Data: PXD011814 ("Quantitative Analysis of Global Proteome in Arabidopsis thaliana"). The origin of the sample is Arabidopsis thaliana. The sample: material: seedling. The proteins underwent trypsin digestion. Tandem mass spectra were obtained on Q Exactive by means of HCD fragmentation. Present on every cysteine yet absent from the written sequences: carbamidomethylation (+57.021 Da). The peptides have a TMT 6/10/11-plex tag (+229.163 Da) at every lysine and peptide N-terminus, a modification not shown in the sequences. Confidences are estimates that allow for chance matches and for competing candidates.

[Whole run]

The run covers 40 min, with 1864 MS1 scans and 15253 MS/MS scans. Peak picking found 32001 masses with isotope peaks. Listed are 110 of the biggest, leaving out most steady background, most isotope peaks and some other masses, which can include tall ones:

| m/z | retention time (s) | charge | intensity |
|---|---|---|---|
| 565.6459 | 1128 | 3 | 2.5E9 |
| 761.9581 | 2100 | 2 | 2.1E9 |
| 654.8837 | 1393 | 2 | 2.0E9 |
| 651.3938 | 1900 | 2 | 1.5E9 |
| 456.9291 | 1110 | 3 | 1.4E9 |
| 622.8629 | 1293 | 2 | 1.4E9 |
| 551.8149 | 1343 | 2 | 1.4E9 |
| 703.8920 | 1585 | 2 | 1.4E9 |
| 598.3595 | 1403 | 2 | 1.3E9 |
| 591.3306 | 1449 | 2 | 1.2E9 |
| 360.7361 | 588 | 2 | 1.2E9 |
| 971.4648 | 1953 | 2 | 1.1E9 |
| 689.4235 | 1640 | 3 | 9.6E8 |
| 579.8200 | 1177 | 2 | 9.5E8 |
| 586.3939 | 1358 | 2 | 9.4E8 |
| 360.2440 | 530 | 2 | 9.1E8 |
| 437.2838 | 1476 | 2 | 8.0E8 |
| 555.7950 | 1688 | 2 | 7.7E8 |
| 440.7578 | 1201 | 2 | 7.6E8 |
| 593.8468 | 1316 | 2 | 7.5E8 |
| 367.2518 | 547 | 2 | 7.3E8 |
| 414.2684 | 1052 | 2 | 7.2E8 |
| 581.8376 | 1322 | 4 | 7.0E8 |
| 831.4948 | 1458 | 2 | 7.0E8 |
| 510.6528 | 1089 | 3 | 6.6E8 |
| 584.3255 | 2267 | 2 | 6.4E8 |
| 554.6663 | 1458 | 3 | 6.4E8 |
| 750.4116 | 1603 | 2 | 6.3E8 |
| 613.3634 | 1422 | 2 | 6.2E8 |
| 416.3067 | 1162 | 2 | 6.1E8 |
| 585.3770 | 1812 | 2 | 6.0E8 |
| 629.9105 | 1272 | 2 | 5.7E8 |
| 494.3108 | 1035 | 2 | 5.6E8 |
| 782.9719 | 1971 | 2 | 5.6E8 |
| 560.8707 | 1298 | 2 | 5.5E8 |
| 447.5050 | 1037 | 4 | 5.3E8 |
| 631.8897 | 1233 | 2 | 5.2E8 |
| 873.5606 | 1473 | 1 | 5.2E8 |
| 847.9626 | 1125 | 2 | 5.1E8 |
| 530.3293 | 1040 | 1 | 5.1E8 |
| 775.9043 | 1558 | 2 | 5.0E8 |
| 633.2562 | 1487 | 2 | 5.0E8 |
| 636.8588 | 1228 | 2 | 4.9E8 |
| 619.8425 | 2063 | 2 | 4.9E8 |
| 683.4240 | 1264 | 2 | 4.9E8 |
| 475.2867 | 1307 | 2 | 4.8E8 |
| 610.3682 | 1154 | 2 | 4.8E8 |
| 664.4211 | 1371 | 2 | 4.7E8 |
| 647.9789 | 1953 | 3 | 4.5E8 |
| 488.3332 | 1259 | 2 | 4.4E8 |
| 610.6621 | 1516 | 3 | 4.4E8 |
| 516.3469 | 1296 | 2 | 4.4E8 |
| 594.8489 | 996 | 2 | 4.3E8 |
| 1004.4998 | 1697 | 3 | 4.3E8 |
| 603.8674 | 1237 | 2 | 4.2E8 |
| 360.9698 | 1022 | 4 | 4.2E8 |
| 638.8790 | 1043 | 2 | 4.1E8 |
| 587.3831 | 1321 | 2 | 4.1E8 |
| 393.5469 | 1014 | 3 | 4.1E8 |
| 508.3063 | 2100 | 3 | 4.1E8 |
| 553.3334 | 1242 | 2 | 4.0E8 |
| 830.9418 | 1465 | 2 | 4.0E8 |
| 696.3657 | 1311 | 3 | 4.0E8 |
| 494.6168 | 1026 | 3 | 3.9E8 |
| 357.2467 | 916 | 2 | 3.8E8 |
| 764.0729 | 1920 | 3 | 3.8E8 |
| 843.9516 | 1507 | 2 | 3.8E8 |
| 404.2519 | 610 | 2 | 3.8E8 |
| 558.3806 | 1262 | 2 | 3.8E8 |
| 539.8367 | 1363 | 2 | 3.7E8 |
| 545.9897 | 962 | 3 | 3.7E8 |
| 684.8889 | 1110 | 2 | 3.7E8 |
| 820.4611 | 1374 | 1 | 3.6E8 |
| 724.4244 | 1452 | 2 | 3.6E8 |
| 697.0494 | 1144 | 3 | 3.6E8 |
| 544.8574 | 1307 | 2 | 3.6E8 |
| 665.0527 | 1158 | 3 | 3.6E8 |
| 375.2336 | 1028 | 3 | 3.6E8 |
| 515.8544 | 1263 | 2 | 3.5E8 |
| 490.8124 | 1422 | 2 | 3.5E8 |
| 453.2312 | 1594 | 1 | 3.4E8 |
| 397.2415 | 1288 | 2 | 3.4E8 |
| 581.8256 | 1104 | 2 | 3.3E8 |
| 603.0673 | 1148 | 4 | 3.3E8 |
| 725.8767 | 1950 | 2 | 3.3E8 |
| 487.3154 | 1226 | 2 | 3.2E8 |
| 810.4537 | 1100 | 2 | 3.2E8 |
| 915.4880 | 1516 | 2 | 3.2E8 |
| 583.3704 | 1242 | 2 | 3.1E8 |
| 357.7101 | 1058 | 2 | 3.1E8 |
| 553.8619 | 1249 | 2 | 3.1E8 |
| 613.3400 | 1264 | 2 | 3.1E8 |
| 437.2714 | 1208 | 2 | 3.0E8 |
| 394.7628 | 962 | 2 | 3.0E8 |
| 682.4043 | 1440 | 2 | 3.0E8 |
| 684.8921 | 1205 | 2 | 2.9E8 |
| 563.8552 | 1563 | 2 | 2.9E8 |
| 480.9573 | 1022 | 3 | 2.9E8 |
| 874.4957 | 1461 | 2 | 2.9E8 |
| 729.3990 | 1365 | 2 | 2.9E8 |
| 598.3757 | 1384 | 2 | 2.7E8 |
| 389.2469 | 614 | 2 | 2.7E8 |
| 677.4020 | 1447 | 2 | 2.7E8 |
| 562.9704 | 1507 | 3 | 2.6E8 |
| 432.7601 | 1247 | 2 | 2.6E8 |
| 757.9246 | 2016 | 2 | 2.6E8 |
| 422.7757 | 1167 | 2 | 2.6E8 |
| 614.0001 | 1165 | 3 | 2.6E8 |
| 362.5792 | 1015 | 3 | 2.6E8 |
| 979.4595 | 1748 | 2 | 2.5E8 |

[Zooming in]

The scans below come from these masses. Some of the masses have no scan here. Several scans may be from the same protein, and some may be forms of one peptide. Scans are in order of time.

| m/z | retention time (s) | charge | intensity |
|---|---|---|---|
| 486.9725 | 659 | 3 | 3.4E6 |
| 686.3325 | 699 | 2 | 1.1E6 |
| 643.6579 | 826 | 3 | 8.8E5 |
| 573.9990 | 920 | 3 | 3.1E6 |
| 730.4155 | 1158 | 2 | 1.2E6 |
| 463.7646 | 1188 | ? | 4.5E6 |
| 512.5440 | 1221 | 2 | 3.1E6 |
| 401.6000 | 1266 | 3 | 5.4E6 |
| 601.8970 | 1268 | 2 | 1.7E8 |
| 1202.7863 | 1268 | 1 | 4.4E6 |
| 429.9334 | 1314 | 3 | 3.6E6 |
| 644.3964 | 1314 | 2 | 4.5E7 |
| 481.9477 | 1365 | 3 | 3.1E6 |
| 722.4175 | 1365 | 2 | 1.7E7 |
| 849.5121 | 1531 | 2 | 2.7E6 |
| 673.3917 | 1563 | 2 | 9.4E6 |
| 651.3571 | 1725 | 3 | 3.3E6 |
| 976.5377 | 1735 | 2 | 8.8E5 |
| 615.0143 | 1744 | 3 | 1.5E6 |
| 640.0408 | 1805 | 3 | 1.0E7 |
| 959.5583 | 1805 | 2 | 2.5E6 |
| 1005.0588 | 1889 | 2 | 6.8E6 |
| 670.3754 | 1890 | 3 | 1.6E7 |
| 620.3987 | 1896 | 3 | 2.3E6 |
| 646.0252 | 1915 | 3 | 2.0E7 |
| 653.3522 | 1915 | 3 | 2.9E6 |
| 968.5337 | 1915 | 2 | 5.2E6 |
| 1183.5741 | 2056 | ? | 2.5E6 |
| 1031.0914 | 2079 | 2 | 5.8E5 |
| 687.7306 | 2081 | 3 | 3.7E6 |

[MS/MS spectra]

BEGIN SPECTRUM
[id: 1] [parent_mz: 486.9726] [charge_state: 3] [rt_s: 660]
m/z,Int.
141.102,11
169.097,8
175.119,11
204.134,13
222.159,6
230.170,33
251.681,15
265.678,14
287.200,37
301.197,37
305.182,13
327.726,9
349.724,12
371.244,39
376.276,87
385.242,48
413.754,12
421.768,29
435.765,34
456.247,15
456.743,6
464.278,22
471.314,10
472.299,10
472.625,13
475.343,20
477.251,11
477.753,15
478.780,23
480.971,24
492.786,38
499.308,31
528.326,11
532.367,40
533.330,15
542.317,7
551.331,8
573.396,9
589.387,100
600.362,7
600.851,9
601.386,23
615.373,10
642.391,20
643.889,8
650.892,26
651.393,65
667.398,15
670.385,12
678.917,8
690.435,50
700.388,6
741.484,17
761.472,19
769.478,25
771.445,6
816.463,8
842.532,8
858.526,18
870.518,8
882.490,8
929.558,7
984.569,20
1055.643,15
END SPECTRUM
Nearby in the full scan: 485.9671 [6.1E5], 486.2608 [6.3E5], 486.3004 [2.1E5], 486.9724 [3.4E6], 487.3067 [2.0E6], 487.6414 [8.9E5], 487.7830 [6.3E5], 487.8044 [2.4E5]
Peak identities:
376.276  y1+
475.343  y2+
589.387  y3+
472.299  b2+
741.484  b4+
371.244  b4++
870.518  b5+
435.765  b5++
984.569  b6+
492.786  b6++
542.317  b7++
842.532  a5+
480.971  parent-H2O+++
456.247  internal-LENV
230.170  intact tag
Sequences that fit:
#1 ELRLENVK, high
Protein: Uncharacterized protein (AXX17_At5g62570, A0A178UHJ2)

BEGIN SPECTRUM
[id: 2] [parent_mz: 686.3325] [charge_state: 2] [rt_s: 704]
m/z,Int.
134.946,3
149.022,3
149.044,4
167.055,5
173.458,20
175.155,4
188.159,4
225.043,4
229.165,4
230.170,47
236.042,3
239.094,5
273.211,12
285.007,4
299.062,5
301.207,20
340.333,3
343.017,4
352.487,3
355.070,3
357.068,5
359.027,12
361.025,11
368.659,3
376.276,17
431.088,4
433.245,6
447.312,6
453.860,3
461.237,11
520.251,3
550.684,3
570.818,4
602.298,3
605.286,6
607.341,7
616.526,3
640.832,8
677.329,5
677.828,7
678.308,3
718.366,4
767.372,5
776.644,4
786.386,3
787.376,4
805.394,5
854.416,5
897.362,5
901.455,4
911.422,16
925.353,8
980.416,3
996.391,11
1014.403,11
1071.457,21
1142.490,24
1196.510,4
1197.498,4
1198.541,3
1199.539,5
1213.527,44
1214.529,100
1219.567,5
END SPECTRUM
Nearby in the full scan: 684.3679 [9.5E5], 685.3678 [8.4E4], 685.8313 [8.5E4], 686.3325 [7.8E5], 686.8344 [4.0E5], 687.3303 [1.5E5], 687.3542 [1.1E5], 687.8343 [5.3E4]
Peak identities:
376.276  y1+
447.312  y2+
607.341  y3+
767.372  y4+
854.416  y5+
911.422  y6+
1071.457  y7+
301.207  b1+
461.237  b2+
605.286  b4+
925.353  b6+
996.391  b7+
273.211  a1+
433.245  a2+
897.362  a6+
677.329  parent-H2O++
230.170  intact tag
677.828  parent-H2O++ isotope
Sequences that fit:
#1 ACGSCCAK, very high
Protein: Gibberellin-regulated protein 9 (GASA9, Q8GWK5)

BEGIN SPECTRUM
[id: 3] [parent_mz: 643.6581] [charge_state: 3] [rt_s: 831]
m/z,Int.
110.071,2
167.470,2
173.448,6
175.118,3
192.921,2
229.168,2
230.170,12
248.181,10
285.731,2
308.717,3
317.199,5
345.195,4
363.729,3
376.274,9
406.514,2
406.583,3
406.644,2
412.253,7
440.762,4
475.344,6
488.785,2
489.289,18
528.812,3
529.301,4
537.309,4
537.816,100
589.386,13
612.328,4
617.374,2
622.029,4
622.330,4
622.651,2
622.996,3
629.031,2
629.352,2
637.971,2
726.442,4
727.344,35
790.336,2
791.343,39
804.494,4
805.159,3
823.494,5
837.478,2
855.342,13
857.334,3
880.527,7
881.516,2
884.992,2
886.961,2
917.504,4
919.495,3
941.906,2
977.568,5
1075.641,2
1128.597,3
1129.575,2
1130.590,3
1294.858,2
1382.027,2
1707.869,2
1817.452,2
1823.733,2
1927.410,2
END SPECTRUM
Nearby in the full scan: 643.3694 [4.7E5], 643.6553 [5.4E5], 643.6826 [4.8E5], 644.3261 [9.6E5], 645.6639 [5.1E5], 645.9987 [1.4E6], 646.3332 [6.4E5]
Peak identities:
376.274  y1+
475.344  y2+
589.386  y3+
726.442  y4+
363.729  y4++
823.494  y5+
412.253  y5++
880.527  y6+
440.762  y6++
977.568  y7+
489.289  y7++
537.816  y8++
345.195  b1+
855.342  b5+
529.301  y8-NH3++
791.343  b5-CH4SO+
317.199  a1+
110.071  immonium H
230.170  intact tag
Sequences that fit:
#1 DM(ox)TM(ox)DPPGPHNVK, very high
Protein: Aconitate hydratase 3, mitochondrial (ACO3, Q9SIB9)

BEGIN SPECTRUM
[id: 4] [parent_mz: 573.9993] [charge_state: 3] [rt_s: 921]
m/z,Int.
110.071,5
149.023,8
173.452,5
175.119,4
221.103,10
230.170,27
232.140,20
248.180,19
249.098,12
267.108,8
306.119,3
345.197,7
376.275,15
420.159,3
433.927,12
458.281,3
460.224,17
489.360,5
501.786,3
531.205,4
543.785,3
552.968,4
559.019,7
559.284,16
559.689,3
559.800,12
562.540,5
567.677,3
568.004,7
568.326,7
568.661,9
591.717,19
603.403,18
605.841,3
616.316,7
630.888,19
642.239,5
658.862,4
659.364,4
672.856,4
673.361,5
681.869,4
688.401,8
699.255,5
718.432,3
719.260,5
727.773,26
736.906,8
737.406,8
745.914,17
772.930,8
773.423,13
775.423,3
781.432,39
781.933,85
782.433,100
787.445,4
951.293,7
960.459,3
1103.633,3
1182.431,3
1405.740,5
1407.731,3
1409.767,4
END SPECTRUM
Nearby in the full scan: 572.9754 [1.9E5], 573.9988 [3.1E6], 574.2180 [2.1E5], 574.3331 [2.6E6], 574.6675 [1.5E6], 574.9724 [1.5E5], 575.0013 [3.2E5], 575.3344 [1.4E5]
Peak identities:
376.275  y1+
489.360  y2+
603.403  y3+
718.432  y4+
630.888  y8++
688.401  y9++
345.197  b1+
460.224  b2+
501.786  b6++
616.316  b8++
672.856  b9++
568.326  parent-NH3+++
230.170  intact tag
568.661  parent-NH3+++ isotope
673.361  b9++ isotope
Sequences that fit:
#1 DDGGAKDNIK, very high
Protein: hypothetical protein (AT9943_LOCUS5059, A0A7G2E7P8)

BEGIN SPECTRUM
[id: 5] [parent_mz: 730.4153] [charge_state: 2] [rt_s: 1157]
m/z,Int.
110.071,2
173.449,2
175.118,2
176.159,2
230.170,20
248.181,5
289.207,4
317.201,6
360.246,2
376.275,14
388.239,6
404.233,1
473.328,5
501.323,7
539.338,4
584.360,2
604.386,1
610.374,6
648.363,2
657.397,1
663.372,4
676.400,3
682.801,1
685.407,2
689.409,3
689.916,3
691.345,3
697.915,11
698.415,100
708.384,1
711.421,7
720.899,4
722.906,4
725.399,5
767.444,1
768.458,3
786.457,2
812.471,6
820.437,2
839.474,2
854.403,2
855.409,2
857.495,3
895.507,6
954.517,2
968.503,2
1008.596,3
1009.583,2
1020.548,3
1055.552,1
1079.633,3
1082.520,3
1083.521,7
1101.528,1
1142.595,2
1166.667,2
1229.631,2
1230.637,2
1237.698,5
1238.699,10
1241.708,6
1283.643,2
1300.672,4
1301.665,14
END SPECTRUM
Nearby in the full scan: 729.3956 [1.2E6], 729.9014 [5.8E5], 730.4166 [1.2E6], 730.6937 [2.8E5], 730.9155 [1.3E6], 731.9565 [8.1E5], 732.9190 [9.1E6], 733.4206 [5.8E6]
Peak identities:
376.275  y1+
539.338  y2+
610.374  y3+
711.421  y4+
812.471  y5+
317.201  b1+
388.239  b2+
501.323  b3+
648.363  b4+
895.507  y6-CH4SO+
1008.596  y7-CH4SO+
1079.633  y8-CH4SO+
584.360  b4-CH4SO+
685.407  b5-CH4SO+
786.457  b6-CH4SO+
857.495  b7-CH4SO+
289.207  a1+
360.246  a2+
473.328  a3+
698.415  parent-CH4SO++
230.170  intact tag
Sequences that fit:
#1 SALM(ox)TTAYK, very high
Protein: Subtilisin-like protease SBT1.7 (SBT1.7, O65351)

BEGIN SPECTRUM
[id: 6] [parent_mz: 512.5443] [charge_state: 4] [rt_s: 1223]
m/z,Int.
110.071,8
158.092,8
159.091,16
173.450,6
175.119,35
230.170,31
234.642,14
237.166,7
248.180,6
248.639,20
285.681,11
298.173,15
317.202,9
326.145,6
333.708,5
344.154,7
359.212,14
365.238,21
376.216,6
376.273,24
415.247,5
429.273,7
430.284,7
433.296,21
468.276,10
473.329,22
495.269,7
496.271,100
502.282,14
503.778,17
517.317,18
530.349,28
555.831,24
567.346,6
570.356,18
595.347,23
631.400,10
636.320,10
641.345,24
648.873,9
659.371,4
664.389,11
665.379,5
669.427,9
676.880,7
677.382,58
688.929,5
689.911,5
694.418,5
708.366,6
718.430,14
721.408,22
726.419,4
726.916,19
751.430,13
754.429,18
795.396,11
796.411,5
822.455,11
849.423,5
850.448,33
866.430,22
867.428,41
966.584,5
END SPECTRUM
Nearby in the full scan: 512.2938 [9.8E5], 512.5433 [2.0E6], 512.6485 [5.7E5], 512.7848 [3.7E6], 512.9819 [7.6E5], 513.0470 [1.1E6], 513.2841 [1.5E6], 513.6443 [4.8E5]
Peak identities: -
Sequences that fit: no peptide assigned

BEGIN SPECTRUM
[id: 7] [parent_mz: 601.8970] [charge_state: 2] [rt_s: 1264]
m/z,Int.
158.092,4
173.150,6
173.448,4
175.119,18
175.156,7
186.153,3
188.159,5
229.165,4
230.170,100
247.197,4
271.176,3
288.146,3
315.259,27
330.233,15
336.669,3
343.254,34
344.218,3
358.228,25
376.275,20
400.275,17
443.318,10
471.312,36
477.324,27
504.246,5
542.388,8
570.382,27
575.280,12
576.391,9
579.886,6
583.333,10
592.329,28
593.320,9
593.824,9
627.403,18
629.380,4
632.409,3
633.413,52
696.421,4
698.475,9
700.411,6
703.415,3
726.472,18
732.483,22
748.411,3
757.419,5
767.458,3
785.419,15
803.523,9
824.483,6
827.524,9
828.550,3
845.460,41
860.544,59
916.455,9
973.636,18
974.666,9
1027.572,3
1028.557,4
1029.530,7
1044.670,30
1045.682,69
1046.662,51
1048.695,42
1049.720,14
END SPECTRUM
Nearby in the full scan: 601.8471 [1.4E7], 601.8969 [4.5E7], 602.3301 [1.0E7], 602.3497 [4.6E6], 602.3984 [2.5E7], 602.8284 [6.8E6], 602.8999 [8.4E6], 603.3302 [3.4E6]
Peak identities:
376.275  y1+
477.324  y2+
576.391  y3+
633.413  y4+
732.483  y5+
803.523  y6+
860.544  y7+
343.254  b1+
400.275  b2+
471.312  b3+
570.382  b4+
627.403  b5+
726.472  b6+
827.524  b7+
358.228  y5-NH3++
315.259  a1+
443.318  a3+
542.388  a4+
698.475  a6+
230.170  intact tag
Sequences that fit:
#1 IGAVGVTK, very high
Protein: Outer envelope pore protein 16-1, chloroplastic (OEP161, Q9ZV24)

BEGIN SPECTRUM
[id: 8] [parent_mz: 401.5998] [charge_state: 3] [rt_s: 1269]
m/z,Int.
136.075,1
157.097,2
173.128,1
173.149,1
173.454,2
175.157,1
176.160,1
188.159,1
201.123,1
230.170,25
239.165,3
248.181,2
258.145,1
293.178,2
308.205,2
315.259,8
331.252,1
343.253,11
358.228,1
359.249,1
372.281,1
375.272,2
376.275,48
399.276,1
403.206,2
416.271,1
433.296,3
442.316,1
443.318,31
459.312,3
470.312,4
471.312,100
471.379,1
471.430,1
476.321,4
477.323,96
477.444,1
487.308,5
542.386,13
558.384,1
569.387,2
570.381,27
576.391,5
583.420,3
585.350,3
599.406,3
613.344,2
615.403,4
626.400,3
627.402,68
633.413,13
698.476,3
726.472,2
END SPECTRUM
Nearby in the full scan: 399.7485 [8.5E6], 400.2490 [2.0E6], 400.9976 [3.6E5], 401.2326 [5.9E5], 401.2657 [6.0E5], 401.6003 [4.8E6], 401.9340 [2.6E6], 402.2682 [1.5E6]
Same neutral mass as scan 7, in a different charge state and at about the same time. Shared peaks include that scan's b3+, b4+, b5+, b6+, y1+, y2+, y3+ and y4+.
Peak identities:
376.275  y1+
477.323  y2+
239.165  y2++
576.391  y3+
633.413  y4+
343.253  b1+
471.312  b3+
570.381  b4+
627.402  b5+
726.472  b6+
359.249  y1-NH3+
459.312  y2-H2O+
558.384  y3-H2O+
615.403  y4-H2O+
308.205  y4-H2O++
358.228  y5-NH3++
315.259  a1+
372.281  a2+
443.318  a3+
542.386  a4+
599.406  a5+
698.476  a6+
157.097  internal-VG
173.128  internal-VT-CO
201.123  internal-VT
258.145  internal-GVT
230.170  intact tag
Sequences that fit:
#1 IGAVGVTK, very high
Protein: Outer envelope pore protein 16-1, chloroplastic (OEP161, Q9ZV24)

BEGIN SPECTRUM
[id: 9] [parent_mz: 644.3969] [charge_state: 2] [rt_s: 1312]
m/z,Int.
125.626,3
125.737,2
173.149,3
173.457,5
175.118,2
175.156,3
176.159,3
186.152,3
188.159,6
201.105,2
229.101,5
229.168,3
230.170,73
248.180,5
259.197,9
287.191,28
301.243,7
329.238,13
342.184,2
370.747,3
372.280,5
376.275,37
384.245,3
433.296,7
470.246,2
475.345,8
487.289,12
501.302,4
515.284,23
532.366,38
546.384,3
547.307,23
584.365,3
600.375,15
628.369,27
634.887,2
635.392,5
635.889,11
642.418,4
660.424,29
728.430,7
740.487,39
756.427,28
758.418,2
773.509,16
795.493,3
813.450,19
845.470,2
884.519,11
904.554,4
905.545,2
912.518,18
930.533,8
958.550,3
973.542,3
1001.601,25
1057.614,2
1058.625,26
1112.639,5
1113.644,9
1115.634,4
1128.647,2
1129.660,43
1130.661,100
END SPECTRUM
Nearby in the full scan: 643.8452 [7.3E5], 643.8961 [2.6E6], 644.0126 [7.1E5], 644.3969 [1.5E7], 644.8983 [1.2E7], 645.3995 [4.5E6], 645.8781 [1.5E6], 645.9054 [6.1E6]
Peak identities:
376.275  y1+
475.345  y2+
532.366  y3+
660.424  y4+
773.509  y5+
904.554  y6+
1001.601  y7+
501.302  y7++
287.191  b1+
384.245  b2+
515.284  b3+
628.369  b4+
756.427  b5+
813.450  b6+
912.518  b7+
642.418  y4-H2O+
259.197  a1+
487.289  a3+
600.375  a4+
728.430  a5+
884.519  a7+
635.392  parent-H2O++
635.889  parent-NH3++
201.105  internal-PM-CO
229.101  internal-PM
342.184  internal-PML
470.246  internal-PMLQ
230.170  intact tag
Sequences that fit:
#1 GPMLQGVK, very high
Protein: Aconitate hydratase 3, mitochondrial (ACO3, Q9SIB9)

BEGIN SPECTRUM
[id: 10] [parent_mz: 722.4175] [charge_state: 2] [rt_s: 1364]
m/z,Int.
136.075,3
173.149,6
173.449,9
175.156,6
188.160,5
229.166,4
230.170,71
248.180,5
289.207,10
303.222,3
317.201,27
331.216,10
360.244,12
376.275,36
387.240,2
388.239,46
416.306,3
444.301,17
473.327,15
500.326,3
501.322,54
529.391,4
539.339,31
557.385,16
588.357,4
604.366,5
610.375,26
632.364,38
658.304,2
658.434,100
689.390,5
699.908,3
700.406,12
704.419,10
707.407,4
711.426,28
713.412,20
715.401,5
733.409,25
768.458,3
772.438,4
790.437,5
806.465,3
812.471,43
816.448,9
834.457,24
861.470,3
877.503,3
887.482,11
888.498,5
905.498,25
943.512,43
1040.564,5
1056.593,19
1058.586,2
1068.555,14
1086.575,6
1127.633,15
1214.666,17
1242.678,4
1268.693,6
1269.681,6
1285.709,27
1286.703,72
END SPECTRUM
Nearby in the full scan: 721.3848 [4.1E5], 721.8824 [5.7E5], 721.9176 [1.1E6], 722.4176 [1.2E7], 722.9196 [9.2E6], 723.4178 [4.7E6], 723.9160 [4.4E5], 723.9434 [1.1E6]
Compared with scan 5, the neutral mass is about 16.00 Da lighter. The peaks in common include that scan's b1+, b2+, b3+, y1+, y2+, y3+, y4+ and y5+. Shifted by that mass: scan 5's b4+ to 632.364.
Peak identities:
376.275  y1+
539.339  y2+
610.375  y3+
711.426  y4+
812.471  y5+
943.512  y6+
1056.593  y7+
1127.633  y8+
317.201  b1+
388.239  b2+
501.322  b3+
632.364  b4+
733.409  b5+
834.457  b6+
905.498  b7+
1068.555  b8+
715.401  b5-H2O+
816.448  b6-H2O+
887.482  b7-H2O+
289.207  a1+
360.244  a2+
473.327  a3+
604.366  a4+
806.465  a6+
877.503  a7+
1040.564  a8+
713.412  parent-H2O++
136.075  immonium Y
230.170  intact tag
Sequences that fit:
#1 SALMTTAYK, very high
Protein: Subtilisin-like protease SBT1.7 (SBT1.7, O65351)

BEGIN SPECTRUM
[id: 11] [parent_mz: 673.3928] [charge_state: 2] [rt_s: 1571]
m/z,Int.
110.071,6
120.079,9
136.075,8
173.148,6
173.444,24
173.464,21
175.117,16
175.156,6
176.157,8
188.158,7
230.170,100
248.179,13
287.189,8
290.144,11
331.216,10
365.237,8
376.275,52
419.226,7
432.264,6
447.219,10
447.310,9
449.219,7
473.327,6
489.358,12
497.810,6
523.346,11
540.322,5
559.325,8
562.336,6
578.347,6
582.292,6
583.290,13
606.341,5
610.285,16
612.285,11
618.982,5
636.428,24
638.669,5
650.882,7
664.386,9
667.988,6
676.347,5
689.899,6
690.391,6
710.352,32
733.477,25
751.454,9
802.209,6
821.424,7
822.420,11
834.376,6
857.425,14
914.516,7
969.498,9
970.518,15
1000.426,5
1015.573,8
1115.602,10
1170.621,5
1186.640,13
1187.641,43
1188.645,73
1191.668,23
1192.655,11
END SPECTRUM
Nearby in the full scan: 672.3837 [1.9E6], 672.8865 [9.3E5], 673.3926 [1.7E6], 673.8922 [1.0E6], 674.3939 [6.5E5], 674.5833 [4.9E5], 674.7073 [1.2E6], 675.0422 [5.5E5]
Peak identities:
376.275  y1+
489.358  y2+
636.428  y3+
751.454  y4+
914.516  y5+
1015.573  y6+
331.216  b1+
432.264  b2+
710.352  b4+
857.425  b5+
970.518  b6+
664.386  parent-H2O++
120.079  immonium F
136.075  immonium Y
230.170  intact tag
Sequences that fit:
#1 TTYDFIK, very high
Protein: Ureidoglycolate hydrolase (At2g35820, A0A1P8B223)

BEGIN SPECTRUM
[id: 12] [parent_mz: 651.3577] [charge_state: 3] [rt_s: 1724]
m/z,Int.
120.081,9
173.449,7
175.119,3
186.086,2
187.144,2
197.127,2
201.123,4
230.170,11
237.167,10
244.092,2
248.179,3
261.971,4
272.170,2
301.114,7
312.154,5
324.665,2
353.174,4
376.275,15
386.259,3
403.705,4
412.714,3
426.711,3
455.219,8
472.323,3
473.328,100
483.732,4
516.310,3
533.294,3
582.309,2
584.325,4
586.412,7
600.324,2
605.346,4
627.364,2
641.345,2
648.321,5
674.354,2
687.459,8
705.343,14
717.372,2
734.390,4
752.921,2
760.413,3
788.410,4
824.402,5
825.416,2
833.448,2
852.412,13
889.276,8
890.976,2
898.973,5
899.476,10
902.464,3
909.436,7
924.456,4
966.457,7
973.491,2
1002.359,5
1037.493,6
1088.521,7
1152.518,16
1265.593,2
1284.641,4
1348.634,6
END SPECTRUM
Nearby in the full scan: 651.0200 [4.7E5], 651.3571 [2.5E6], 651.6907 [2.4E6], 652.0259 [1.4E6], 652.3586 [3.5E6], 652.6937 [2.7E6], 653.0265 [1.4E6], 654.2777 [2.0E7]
Peak identities:
376.275  y1+
473.328  y2+
237.167  y2++
586.412  y3+
687.459  y4+
386.259  b2+
533.294  b3+
648.321  b4+
705.343  b5+
852.412  b6+
909.436  b7+
966.457  b8+
1037.493  b9+
1152.518  b10+
1265.593  b11+
584.325  b4-CH4SO+
641.345  b5-CH4SO+
788.410  b6-CH4SO+
973.491  b9-CH4SO+
1088.521  b10-CH4SO+
1348.634  b12-H2O+
186.086  internal-GGA
244.092  internal-GAD
301.114  internal-GGAD
120.081  immonium F
230.170  intact tag
Sequences that fit:
#1 GVM(ox)DGFGGADLTIPK, very high
Protein: At5g45170 (At5g45170, Q6NMA9)

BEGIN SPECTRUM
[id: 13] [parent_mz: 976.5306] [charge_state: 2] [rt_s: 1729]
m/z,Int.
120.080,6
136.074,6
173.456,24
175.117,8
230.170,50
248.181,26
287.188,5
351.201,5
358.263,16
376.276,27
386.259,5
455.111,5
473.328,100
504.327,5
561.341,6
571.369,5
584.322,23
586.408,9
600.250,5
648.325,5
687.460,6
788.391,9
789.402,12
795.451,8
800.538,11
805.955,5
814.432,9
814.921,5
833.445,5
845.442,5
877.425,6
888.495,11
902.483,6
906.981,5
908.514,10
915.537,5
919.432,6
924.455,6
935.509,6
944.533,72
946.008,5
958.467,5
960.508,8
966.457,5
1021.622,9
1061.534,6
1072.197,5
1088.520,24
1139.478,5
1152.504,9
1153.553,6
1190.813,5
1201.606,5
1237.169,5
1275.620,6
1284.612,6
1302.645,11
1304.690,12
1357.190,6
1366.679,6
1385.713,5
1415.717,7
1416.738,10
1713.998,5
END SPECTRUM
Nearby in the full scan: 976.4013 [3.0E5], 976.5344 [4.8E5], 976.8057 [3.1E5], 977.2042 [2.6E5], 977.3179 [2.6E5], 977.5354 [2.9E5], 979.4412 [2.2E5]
Same neutral mass as scan 12, at another charge and at about the same time. Recurring here: that scan's b2+, b4+, b8+, b10+, y1+, y2+, y3+ and y4+.
Peak identities:
376.276  y1+
473.328  y2+
586.408  y3+
687.460  y4+
800.538  y5+
833.445  y14++
287.188  b1+
386.259  b2+
648.325  b4+
966.457  b8+
1152.504  b10+
584.322  b4-CH4SO+
1088.520  b10-CH4SO+
1201.606  b11-CH4SO+
1302.645  b12-CH4SO+
358.263  a2+
944.533  parent-CH4SO++
120.080  immonium F
230.170  intact tag
Sequences that fit:
#1 GVM(ox)DGFGGADLTIPK, very high
Protein: At5g45170 (At5g45170, Q6NMA9)

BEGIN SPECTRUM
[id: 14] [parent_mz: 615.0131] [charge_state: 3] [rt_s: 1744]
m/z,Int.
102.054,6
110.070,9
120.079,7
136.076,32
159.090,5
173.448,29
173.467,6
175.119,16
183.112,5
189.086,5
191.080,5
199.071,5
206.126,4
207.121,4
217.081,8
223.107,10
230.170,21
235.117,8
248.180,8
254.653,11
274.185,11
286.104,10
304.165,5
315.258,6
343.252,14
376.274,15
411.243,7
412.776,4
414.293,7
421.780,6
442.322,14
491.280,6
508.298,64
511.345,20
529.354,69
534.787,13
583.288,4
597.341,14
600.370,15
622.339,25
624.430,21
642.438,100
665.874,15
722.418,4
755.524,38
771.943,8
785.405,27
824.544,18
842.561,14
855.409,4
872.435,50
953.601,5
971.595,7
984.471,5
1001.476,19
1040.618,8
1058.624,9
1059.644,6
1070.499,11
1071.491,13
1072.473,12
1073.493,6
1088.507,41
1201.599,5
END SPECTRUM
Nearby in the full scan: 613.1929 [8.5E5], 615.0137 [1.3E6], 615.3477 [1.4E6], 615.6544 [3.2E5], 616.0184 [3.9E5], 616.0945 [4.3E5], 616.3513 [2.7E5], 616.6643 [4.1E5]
Peak identities:
175.119  y1+
274.185  y2+
411.243  y3+
206.126  y3++
508.298  y4+
254.653  y4++
622.339  y5+
785.405  y6+
872.435  y7+
1001.476  y8+
1088.507  y9+
1201.599  y10+
343.252  b1+
442.322  b2+
529.354  b3+
642.438  b4+
755.524  b5+
842.561  b6+
971.595  b7+
1058.624  b8+
855.409  y7-NH3+
1070.499  y9-H2O+
1071.491  y9-NH3+
511.345  b3-H2O+
624.430  b4-H2O+
824.544  b6-H2O+
1040.618  b8-H2O+
315.258  a1+
189.086  internal-SE-CO
199.071  internal-SE-H2O
207.121  internal-PH-CO
217.081  internal-SE
235.117  internal-PH
102.054  immonium E
110.070  immonium H
136.076  immonium Y
230.170  intact tag
Sequences that fit:
#1 IVSLLSESYNPHVR, very high
Protein: 26S proteasome non-ATPase regulatory subunit 1 homolog A (RPN2A, O48844) (or a close relative)

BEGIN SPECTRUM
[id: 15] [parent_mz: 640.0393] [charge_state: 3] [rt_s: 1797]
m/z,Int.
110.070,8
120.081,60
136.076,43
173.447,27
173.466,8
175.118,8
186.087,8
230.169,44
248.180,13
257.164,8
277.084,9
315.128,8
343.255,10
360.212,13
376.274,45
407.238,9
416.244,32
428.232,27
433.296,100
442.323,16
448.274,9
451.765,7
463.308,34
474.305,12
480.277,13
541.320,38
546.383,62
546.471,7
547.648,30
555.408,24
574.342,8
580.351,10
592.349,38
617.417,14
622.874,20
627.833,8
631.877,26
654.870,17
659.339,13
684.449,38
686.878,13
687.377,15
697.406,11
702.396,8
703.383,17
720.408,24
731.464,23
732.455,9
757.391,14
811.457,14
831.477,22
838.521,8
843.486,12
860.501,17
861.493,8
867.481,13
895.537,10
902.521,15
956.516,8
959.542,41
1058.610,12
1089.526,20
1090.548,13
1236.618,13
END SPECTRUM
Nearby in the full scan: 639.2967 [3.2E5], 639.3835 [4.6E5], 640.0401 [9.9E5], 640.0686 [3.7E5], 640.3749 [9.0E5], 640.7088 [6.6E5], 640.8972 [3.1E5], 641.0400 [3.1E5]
Peak identities:
376.274  y1+
433.296  y2+
546.383  y3+
617.417  y4+
731.464  y5+
860.501  y6+
343.255  b1+
442.323  b2+
555.408  b3+
684.449  b4+
831.477  b5+
902.521  b6+
959.542  b7+
1058.610  b8+
843.486  y6-NH3+
838.521  b6-CH4SO+
315.128  internal-ENA
230.169  intact tag
Sequences that fit:
#1 IVLEM(ox)AGVENALGK, very high
Protein: Small ribosomal subunit protein uS5c (rps5, P93014)

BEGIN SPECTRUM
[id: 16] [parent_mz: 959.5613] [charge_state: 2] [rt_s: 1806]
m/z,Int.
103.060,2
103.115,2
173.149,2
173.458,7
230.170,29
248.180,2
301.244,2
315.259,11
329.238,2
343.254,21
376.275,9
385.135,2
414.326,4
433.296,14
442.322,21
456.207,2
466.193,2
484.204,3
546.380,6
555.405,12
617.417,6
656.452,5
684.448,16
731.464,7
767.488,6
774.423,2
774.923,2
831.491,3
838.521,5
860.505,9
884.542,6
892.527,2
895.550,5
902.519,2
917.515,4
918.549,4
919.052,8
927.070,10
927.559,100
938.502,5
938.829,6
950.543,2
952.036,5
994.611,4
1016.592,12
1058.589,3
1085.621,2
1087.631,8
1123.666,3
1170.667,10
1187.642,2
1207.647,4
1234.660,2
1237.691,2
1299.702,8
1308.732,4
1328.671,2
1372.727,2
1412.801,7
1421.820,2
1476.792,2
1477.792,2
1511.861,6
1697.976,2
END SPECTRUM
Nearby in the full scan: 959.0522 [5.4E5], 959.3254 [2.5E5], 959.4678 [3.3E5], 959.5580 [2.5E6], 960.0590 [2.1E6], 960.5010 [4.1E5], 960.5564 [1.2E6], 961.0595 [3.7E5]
Same neutral mass as scan 15, at another charge and at about the same time. The peaks in common include that scan's b5+, b6+, y1+, y2+, y3+, y4+, y5+ and y6+.
Peak identities:
376.275  y1+
433.296  y2+
546.380  y3+
617.417  y4+
731.464  y5+
860.505  y6+
1016.592  y8+
1087.631  y9+
1234.660  y10+
1476.792  y12+
343.254  b1+
442.322  b2+
555.405  b3+
684.448  b4+
831.491  b5+
902.519  b6+
1187.642  b9+
1372.727  b11+
1170.667  y10-CH4SO+
1299.702  y11-CH4SO+
1412.801  y12-CH4SO+
1511.861  y13-CH4SO+
767.488  b5-CH4SO+
838.521  b6-CH4SO+
994.611  b8-CH4SO+
1237.691  b10-CH4SO+
1308.732  b11-CH4SO+
1421.820  b12-CH4SO+
315.259  a1+
414.326  a2+
656.452  a4+
927.559  parent-CH4SO++
950.543  parent-H2O++
230.170  intact tag
1477.792  y12+ isotope
Sequences that fit:
#1 IVLEM(ox)AGVENALGK, very high
Protein: Small ribosomal subunit protein uS5c (rps5, P93014)

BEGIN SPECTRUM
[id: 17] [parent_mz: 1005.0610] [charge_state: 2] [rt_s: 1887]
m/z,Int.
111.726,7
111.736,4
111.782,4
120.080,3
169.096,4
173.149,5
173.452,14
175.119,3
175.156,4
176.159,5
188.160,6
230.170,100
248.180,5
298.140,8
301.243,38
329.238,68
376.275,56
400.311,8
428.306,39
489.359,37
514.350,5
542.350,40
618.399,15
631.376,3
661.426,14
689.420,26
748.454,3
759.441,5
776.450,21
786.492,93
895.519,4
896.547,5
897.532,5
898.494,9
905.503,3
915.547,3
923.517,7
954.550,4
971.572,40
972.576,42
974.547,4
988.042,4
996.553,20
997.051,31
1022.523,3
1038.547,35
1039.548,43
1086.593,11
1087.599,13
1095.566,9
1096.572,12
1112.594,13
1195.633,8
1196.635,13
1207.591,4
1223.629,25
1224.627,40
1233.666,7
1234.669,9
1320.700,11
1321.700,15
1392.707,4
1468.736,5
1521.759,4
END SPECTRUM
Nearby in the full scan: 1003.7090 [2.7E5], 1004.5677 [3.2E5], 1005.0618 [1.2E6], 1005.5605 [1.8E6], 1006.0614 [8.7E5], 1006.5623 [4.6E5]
Peak identities:
376.275  y1+
489.359  y2+
618.399  y3+
786.492  y5+
971.572  y7+
1086.593  y8+
1233.666  y9+
329.238  b1+
428.306  b2+
542.350  b3+
689.420  b4+
776.450  b5+
923.517  b6+
1038.547  b7+
1095.566  b8+
1223.629  b9+
896.547  y6-H2O+
954.550  y7-NH3+
905.503  b6-H2O+
301.243  a1+
400.311  a2+
514.350  a3+
661.426  a4+
748.454  a5+
895.519  a6+
1195.633  a9+
996.553  parent-NH3++
169.096  internal-PA
298.140  internal-PAE
120.080  immonium F
230.170  intact tag
972.576  y7+ isotope
997.051  parent-NH3++ isotope
1039.548  b7+ isotope
1087.599  y8+ isotope
1096.572  b8+ isotope
1234.669  y9+ isotope
Sequences that fit:
#1 VVNFSFDGQPAELK, very high
Protein: Aconitate hydratase 3, mitochondrial (ACO3, Q9SIB9)

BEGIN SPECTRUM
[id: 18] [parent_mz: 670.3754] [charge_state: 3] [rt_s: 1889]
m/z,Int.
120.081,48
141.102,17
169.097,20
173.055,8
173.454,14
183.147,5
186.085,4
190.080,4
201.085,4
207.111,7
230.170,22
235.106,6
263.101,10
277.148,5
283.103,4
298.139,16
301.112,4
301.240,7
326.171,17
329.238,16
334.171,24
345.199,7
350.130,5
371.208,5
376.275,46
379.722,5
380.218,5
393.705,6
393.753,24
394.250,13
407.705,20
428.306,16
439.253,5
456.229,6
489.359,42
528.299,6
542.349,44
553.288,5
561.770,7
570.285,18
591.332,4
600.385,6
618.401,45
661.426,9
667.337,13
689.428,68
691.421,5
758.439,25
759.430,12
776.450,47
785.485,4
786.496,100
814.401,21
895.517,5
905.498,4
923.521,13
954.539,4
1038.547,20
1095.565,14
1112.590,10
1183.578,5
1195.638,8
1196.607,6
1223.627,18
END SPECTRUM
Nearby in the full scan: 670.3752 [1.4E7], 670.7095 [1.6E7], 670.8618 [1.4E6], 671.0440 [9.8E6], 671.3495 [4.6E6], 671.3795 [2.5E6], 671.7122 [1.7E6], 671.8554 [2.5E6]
The same neutral mass as scan 17, in a different charge state and at about the same time. Recurring here: scan 17's b6+, b7+, b8+, b9+, y1+, y2+, y3+ and y5+.
Peak identities:
376.275  y1+
489.359  y2+
618.401  y3+
786.496  y5+
393.753  y5++
329.238  b1+
428.306  b2+
542.349  b3+
776.450  b5+
923.521  b6+
1038.547  b7+
1095.565  b8+
1223.627  b9+
600.385  y3-H2O+
954.539  y7-NH3+
758.439  b5-H2O+
759.430  b5-NH3+
905.498  b6-H2O+
301.240  a1+
895.517  a6+
1195.638  a9+
141.102  internal-PA-CO
169.097  internal-PA
173.055  internal-DG
186.085  internal-GQ
201.085  internal-AE
207.111  internal-FS-CO
235.106  internal-FS
263.101  internal-FD
298.139  internal-PAE
301.112  internal-DGQ
120.081  immonium F
230.170  intact tag
Sequences that fit:
#1 VVNFSFDGQPAELK, very high
Protein: Aconitate hydratase 3, mitochondrial (ACO3, Q9SIB9)

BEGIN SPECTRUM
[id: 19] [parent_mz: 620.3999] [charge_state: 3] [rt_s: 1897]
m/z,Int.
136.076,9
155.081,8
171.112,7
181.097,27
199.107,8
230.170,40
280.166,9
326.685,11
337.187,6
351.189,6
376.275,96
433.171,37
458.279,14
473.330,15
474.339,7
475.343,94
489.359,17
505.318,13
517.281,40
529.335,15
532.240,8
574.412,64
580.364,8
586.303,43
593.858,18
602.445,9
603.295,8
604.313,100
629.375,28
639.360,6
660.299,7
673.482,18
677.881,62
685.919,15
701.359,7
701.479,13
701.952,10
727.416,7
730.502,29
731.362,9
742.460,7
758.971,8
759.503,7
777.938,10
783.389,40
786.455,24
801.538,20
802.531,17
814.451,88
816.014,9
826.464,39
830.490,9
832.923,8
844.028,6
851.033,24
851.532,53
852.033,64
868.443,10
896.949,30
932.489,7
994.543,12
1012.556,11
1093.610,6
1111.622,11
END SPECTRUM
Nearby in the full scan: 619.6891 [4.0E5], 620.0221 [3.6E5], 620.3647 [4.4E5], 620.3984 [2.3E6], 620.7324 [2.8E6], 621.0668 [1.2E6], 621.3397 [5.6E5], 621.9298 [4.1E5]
Peak identities:
376.275  y1+
489.359  y2+
602.445  y3+
673.482  y4+
802.531  y5+
758.971  y9++
458.279  b2+
529.335  b5++
593.858  b6++
629.375  b7++
685.919  b8++
742.460  b9++
230.170  intact tag
Sequences that fit:
#1 LDKLEEAIIK, very high
Protein: 26S proteasome non-ATPase regulatory subunit 1 homolog A (RPN2A, O48844) (or a close relative)

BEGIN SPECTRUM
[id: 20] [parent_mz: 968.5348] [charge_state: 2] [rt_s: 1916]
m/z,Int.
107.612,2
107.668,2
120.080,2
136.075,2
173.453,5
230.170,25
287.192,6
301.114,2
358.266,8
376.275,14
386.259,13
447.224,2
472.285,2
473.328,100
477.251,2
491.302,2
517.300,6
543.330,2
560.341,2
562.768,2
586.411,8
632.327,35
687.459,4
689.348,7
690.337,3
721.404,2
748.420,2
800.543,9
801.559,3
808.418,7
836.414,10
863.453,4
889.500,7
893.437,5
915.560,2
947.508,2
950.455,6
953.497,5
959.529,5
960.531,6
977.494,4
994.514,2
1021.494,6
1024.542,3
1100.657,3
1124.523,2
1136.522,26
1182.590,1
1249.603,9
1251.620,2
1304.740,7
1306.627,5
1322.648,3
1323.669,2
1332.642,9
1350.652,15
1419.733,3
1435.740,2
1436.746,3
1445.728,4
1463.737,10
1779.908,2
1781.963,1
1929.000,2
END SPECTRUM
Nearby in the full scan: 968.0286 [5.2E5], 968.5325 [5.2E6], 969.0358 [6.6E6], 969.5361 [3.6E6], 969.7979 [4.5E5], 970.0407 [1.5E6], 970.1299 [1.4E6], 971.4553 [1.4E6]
Against scan 13, the neutral mass is about 15.99 Da lighter. Recurring here: scan 13's b1+, b2+, y1+, y2+, y3+, y4+ and y5+. Moved by the same mass: scan 13's b4+ to 632.327, b8+ to 950.455, b10+ to 1136.522.
Peak identities:
376.275  y1+
473.328  y2+
586.411  y3+
687.459  y4+
800.543  y5+
1100.657  y9+
1304.740  y11+
287.192  b1+
386.259  b2+
517.300  b3+
632.327  b4+
689.348  b5+
836.414  b6+
893.437  b7+
950.455  b8+
1021.494  b9+
1136.522  b10+
1249.603  b11+
1350.652  b12+
1463.737  b13+
1332.642  b12-H2O+
1445.728  b13-H2O+
358.266  a2+
808.418  a6+
1435.740  a13+
959.529  parent-H2O++
301.114  internal-GGAD
120.080  immonium F
230.170  intact tag
1436.746  a13+ isotope
Sequences that fit:
#1 GVMDGFGGADLTIPK, very high
Protein: At5g45170 (At5g45170, Q6NMA9)

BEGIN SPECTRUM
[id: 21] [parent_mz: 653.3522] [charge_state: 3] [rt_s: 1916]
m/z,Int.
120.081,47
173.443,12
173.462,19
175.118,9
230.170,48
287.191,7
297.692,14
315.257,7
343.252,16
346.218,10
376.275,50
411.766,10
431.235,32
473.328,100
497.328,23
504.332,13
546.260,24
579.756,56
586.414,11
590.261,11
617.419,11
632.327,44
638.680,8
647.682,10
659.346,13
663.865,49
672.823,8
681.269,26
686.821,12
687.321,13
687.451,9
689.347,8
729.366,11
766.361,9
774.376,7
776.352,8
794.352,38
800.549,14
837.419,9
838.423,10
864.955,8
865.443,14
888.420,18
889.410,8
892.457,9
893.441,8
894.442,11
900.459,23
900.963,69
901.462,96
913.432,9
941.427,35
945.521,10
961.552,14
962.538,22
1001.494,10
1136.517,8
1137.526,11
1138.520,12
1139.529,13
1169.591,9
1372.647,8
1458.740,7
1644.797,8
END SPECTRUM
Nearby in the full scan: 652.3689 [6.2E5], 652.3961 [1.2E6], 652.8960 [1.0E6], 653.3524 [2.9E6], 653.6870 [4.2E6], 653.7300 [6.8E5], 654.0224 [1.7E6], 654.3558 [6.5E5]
Compared with scan 20, this peptide measures about 21.98 Da heavier. Shared peaks include scan 20's b1+, b4+, b5+, b7+, y1+, y2+, y3+ and y5+. Shifted by that mass: that scan's b12+ to 1372.647.
Peak identities:
376.275  y1+
473.328  y2+
586.414  y3+
800.549  y5+
663.865  y11++
287.191  b1+
632.327  b4+
689.347  b5+
893.441  b7+
1372.647  b12+
865.443  a7+
647.682  parent-NH3+++
120.081  immonium F
230.170  intact tag
Sequences that fit:
#1 GVMDGFGGADLTIPK with a sodium ion in place of a proton (+21.982 Da) (unlocalised), high
Protein: At5g45170 (At5g45170, Q6NMA9)

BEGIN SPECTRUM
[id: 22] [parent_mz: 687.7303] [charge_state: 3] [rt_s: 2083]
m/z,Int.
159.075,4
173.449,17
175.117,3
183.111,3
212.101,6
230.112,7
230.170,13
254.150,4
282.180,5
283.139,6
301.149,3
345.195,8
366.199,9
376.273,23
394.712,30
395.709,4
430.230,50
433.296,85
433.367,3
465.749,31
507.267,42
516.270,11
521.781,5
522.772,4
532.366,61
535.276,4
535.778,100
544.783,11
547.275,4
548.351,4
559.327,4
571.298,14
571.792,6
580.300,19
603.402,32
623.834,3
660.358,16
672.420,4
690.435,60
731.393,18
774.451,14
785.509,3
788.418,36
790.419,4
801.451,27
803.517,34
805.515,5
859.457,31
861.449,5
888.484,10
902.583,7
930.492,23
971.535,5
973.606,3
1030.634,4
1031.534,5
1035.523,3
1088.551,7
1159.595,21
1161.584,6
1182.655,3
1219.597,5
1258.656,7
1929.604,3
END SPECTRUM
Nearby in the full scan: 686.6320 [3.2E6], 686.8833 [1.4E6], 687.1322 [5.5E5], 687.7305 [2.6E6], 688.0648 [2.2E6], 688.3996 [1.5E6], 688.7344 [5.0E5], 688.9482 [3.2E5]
Peak identities:
376.273  y1+
433.296  y2+
532.366  y3+
603.402  y4+
690.435  y5+
803.517  y6+
902.583  y7+
973.606  y8+
1030.634  y9+
345.195  b1+
547.275  b3+
660.358  b4+
731.393  b5+
788.418  b6+
859.457  b7+
930.492  b8+
1031.534  b9+
1088.551  b10+
1159.595  b11+
1258.656  b12+
672.420  y5-H2O+
785.509  y6-H2O+
159.075  internal-TG
212.101  internal-ATG-H2O
230.112  internal-ATG
301.149  internal-GAAT
230.170  intact tag
Sequences that fit:
#1 N(deam)AMLAGAATGAVLSAVGK, very high
Protein: Outer envelope pore protein 16-1, chloroplastic (OEP161, Q9ZV24)

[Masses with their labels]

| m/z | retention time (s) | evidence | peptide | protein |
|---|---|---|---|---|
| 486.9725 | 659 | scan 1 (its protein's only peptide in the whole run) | ELRLENVK | Uncharacterized protein (A0A178UHJ2) (rests on one peptide) |
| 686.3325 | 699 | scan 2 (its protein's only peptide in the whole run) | ACGSCCAK | GASA9 (rests on one peptide) |
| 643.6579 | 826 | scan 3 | DM(ox)TM(ox)DPPGPHNVK | ACO3 |
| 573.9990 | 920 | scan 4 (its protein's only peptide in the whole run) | DDGGAKDNIK | hypothetical protein (A0A7G2E7P8) (rests on one peptide) |
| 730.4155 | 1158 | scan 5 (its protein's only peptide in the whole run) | SALM(ox)TTAYK | SBT1.7 (rests on one peptide) |
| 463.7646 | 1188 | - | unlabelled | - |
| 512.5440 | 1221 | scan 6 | unlabelled | - |
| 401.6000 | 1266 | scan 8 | IGAVGVTK | OEP161 |
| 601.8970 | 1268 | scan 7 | IGAVGVTK | OEP161 |
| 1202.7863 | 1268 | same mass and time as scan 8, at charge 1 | IGAVGVTK | OEP161 |
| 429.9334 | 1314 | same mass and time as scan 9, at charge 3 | GPMLQGVK | ACO3 |
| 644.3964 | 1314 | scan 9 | GPMLQGVK | ACO3 |
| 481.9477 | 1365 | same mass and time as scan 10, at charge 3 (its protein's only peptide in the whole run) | SALMTTAYK | SBT1.7 (rests on one peptide) |
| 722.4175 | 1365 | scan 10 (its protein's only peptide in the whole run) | SALMTTAYK | SBT1.7 (rests on one peptide) |
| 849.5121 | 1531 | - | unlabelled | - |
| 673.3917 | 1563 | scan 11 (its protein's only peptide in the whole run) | TTYDFIK | Ureidoglycolate hydrolase (A0A1P8B223) (rests on one peptide) |
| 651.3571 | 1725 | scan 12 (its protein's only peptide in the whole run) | GVM(ox)DGFGGADLTIPK | At5g45170 (Q6NMA9) (rests on one peptide) |
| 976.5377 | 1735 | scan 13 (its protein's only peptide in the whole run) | GVM(ox)DGFGGADLTIPK | At5g45170 (Q6NMA9) (rests on one peptide) |
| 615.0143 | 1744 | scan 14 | IVSLLSESYNPHVR | RPN2A (or a close relative) |
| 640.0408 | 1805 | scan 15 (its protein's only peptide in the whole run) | IVLEM(ox)AGVENALGK | rps5 (rests on one peptide) |
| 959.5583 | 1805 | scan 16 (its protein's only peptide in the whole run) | IVLEM(ox)AGVENALGK | rps5 (rests on one peptide) |
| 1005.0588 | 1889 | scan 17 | VVNFSFDGQPAELK | ACO3 |
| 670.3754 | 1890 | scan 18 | VVNFSFDGQPAELK | ACO3 |
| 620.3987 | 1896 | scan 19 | LDKLEEAIIK | RPN2A (or a close relative) |
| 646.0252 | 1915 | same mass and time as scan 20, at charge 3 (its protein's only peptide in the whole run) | GVMDGFGGADLTIPK | At5g45170 (Q6NMA9) (rests on one peptide) |
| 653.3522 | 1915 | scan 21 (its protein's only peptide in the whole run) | GVMDGFGGADLTIPK and a sodium ion in place of a proton (+21.982 Da), position not fixed by the fragments | At5g45170 (Q6NMA9) (rests on one peptide) |
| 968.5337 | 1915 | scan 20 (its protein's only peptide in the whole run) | GVMDGFGGADLTIPK | At5g45170 (Q6NMA9) (rests on one peptide) |
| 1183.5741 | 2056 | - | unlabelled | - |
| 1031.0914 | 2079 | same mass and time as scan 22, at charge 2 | N(deam)AMLAGAATGAVLSAVGK | OEP161 |
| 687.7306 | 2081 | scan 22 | N(deam)AMLAGAATGAVLSAVGK | OEP161 |

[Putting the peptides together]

- Scans 3, 9, 17 and 18: 3 peptides of Aconitate hydratase 3, mitochondrial (ACO3, Q9SIB9). These scans cover residues 508-521, 747-759 and 883-890 of its 990 residues.
- Scans 7, 8 and 22: 2 peptides of Outer envelope pore protein 16-1, chloroplastic (OEP161, Q9ZV24). These scans cover residues 36-43 and 102-119 of its 148 residues.
- Scans 14 and 19: 2 peptides of 26S proteasome non-ATPase regulatory subunit 1 homolog A (RPN2A, O48844). These scans cover residues 164-173 and 646-659 of its 1004 residues. Each could also come from a close relative.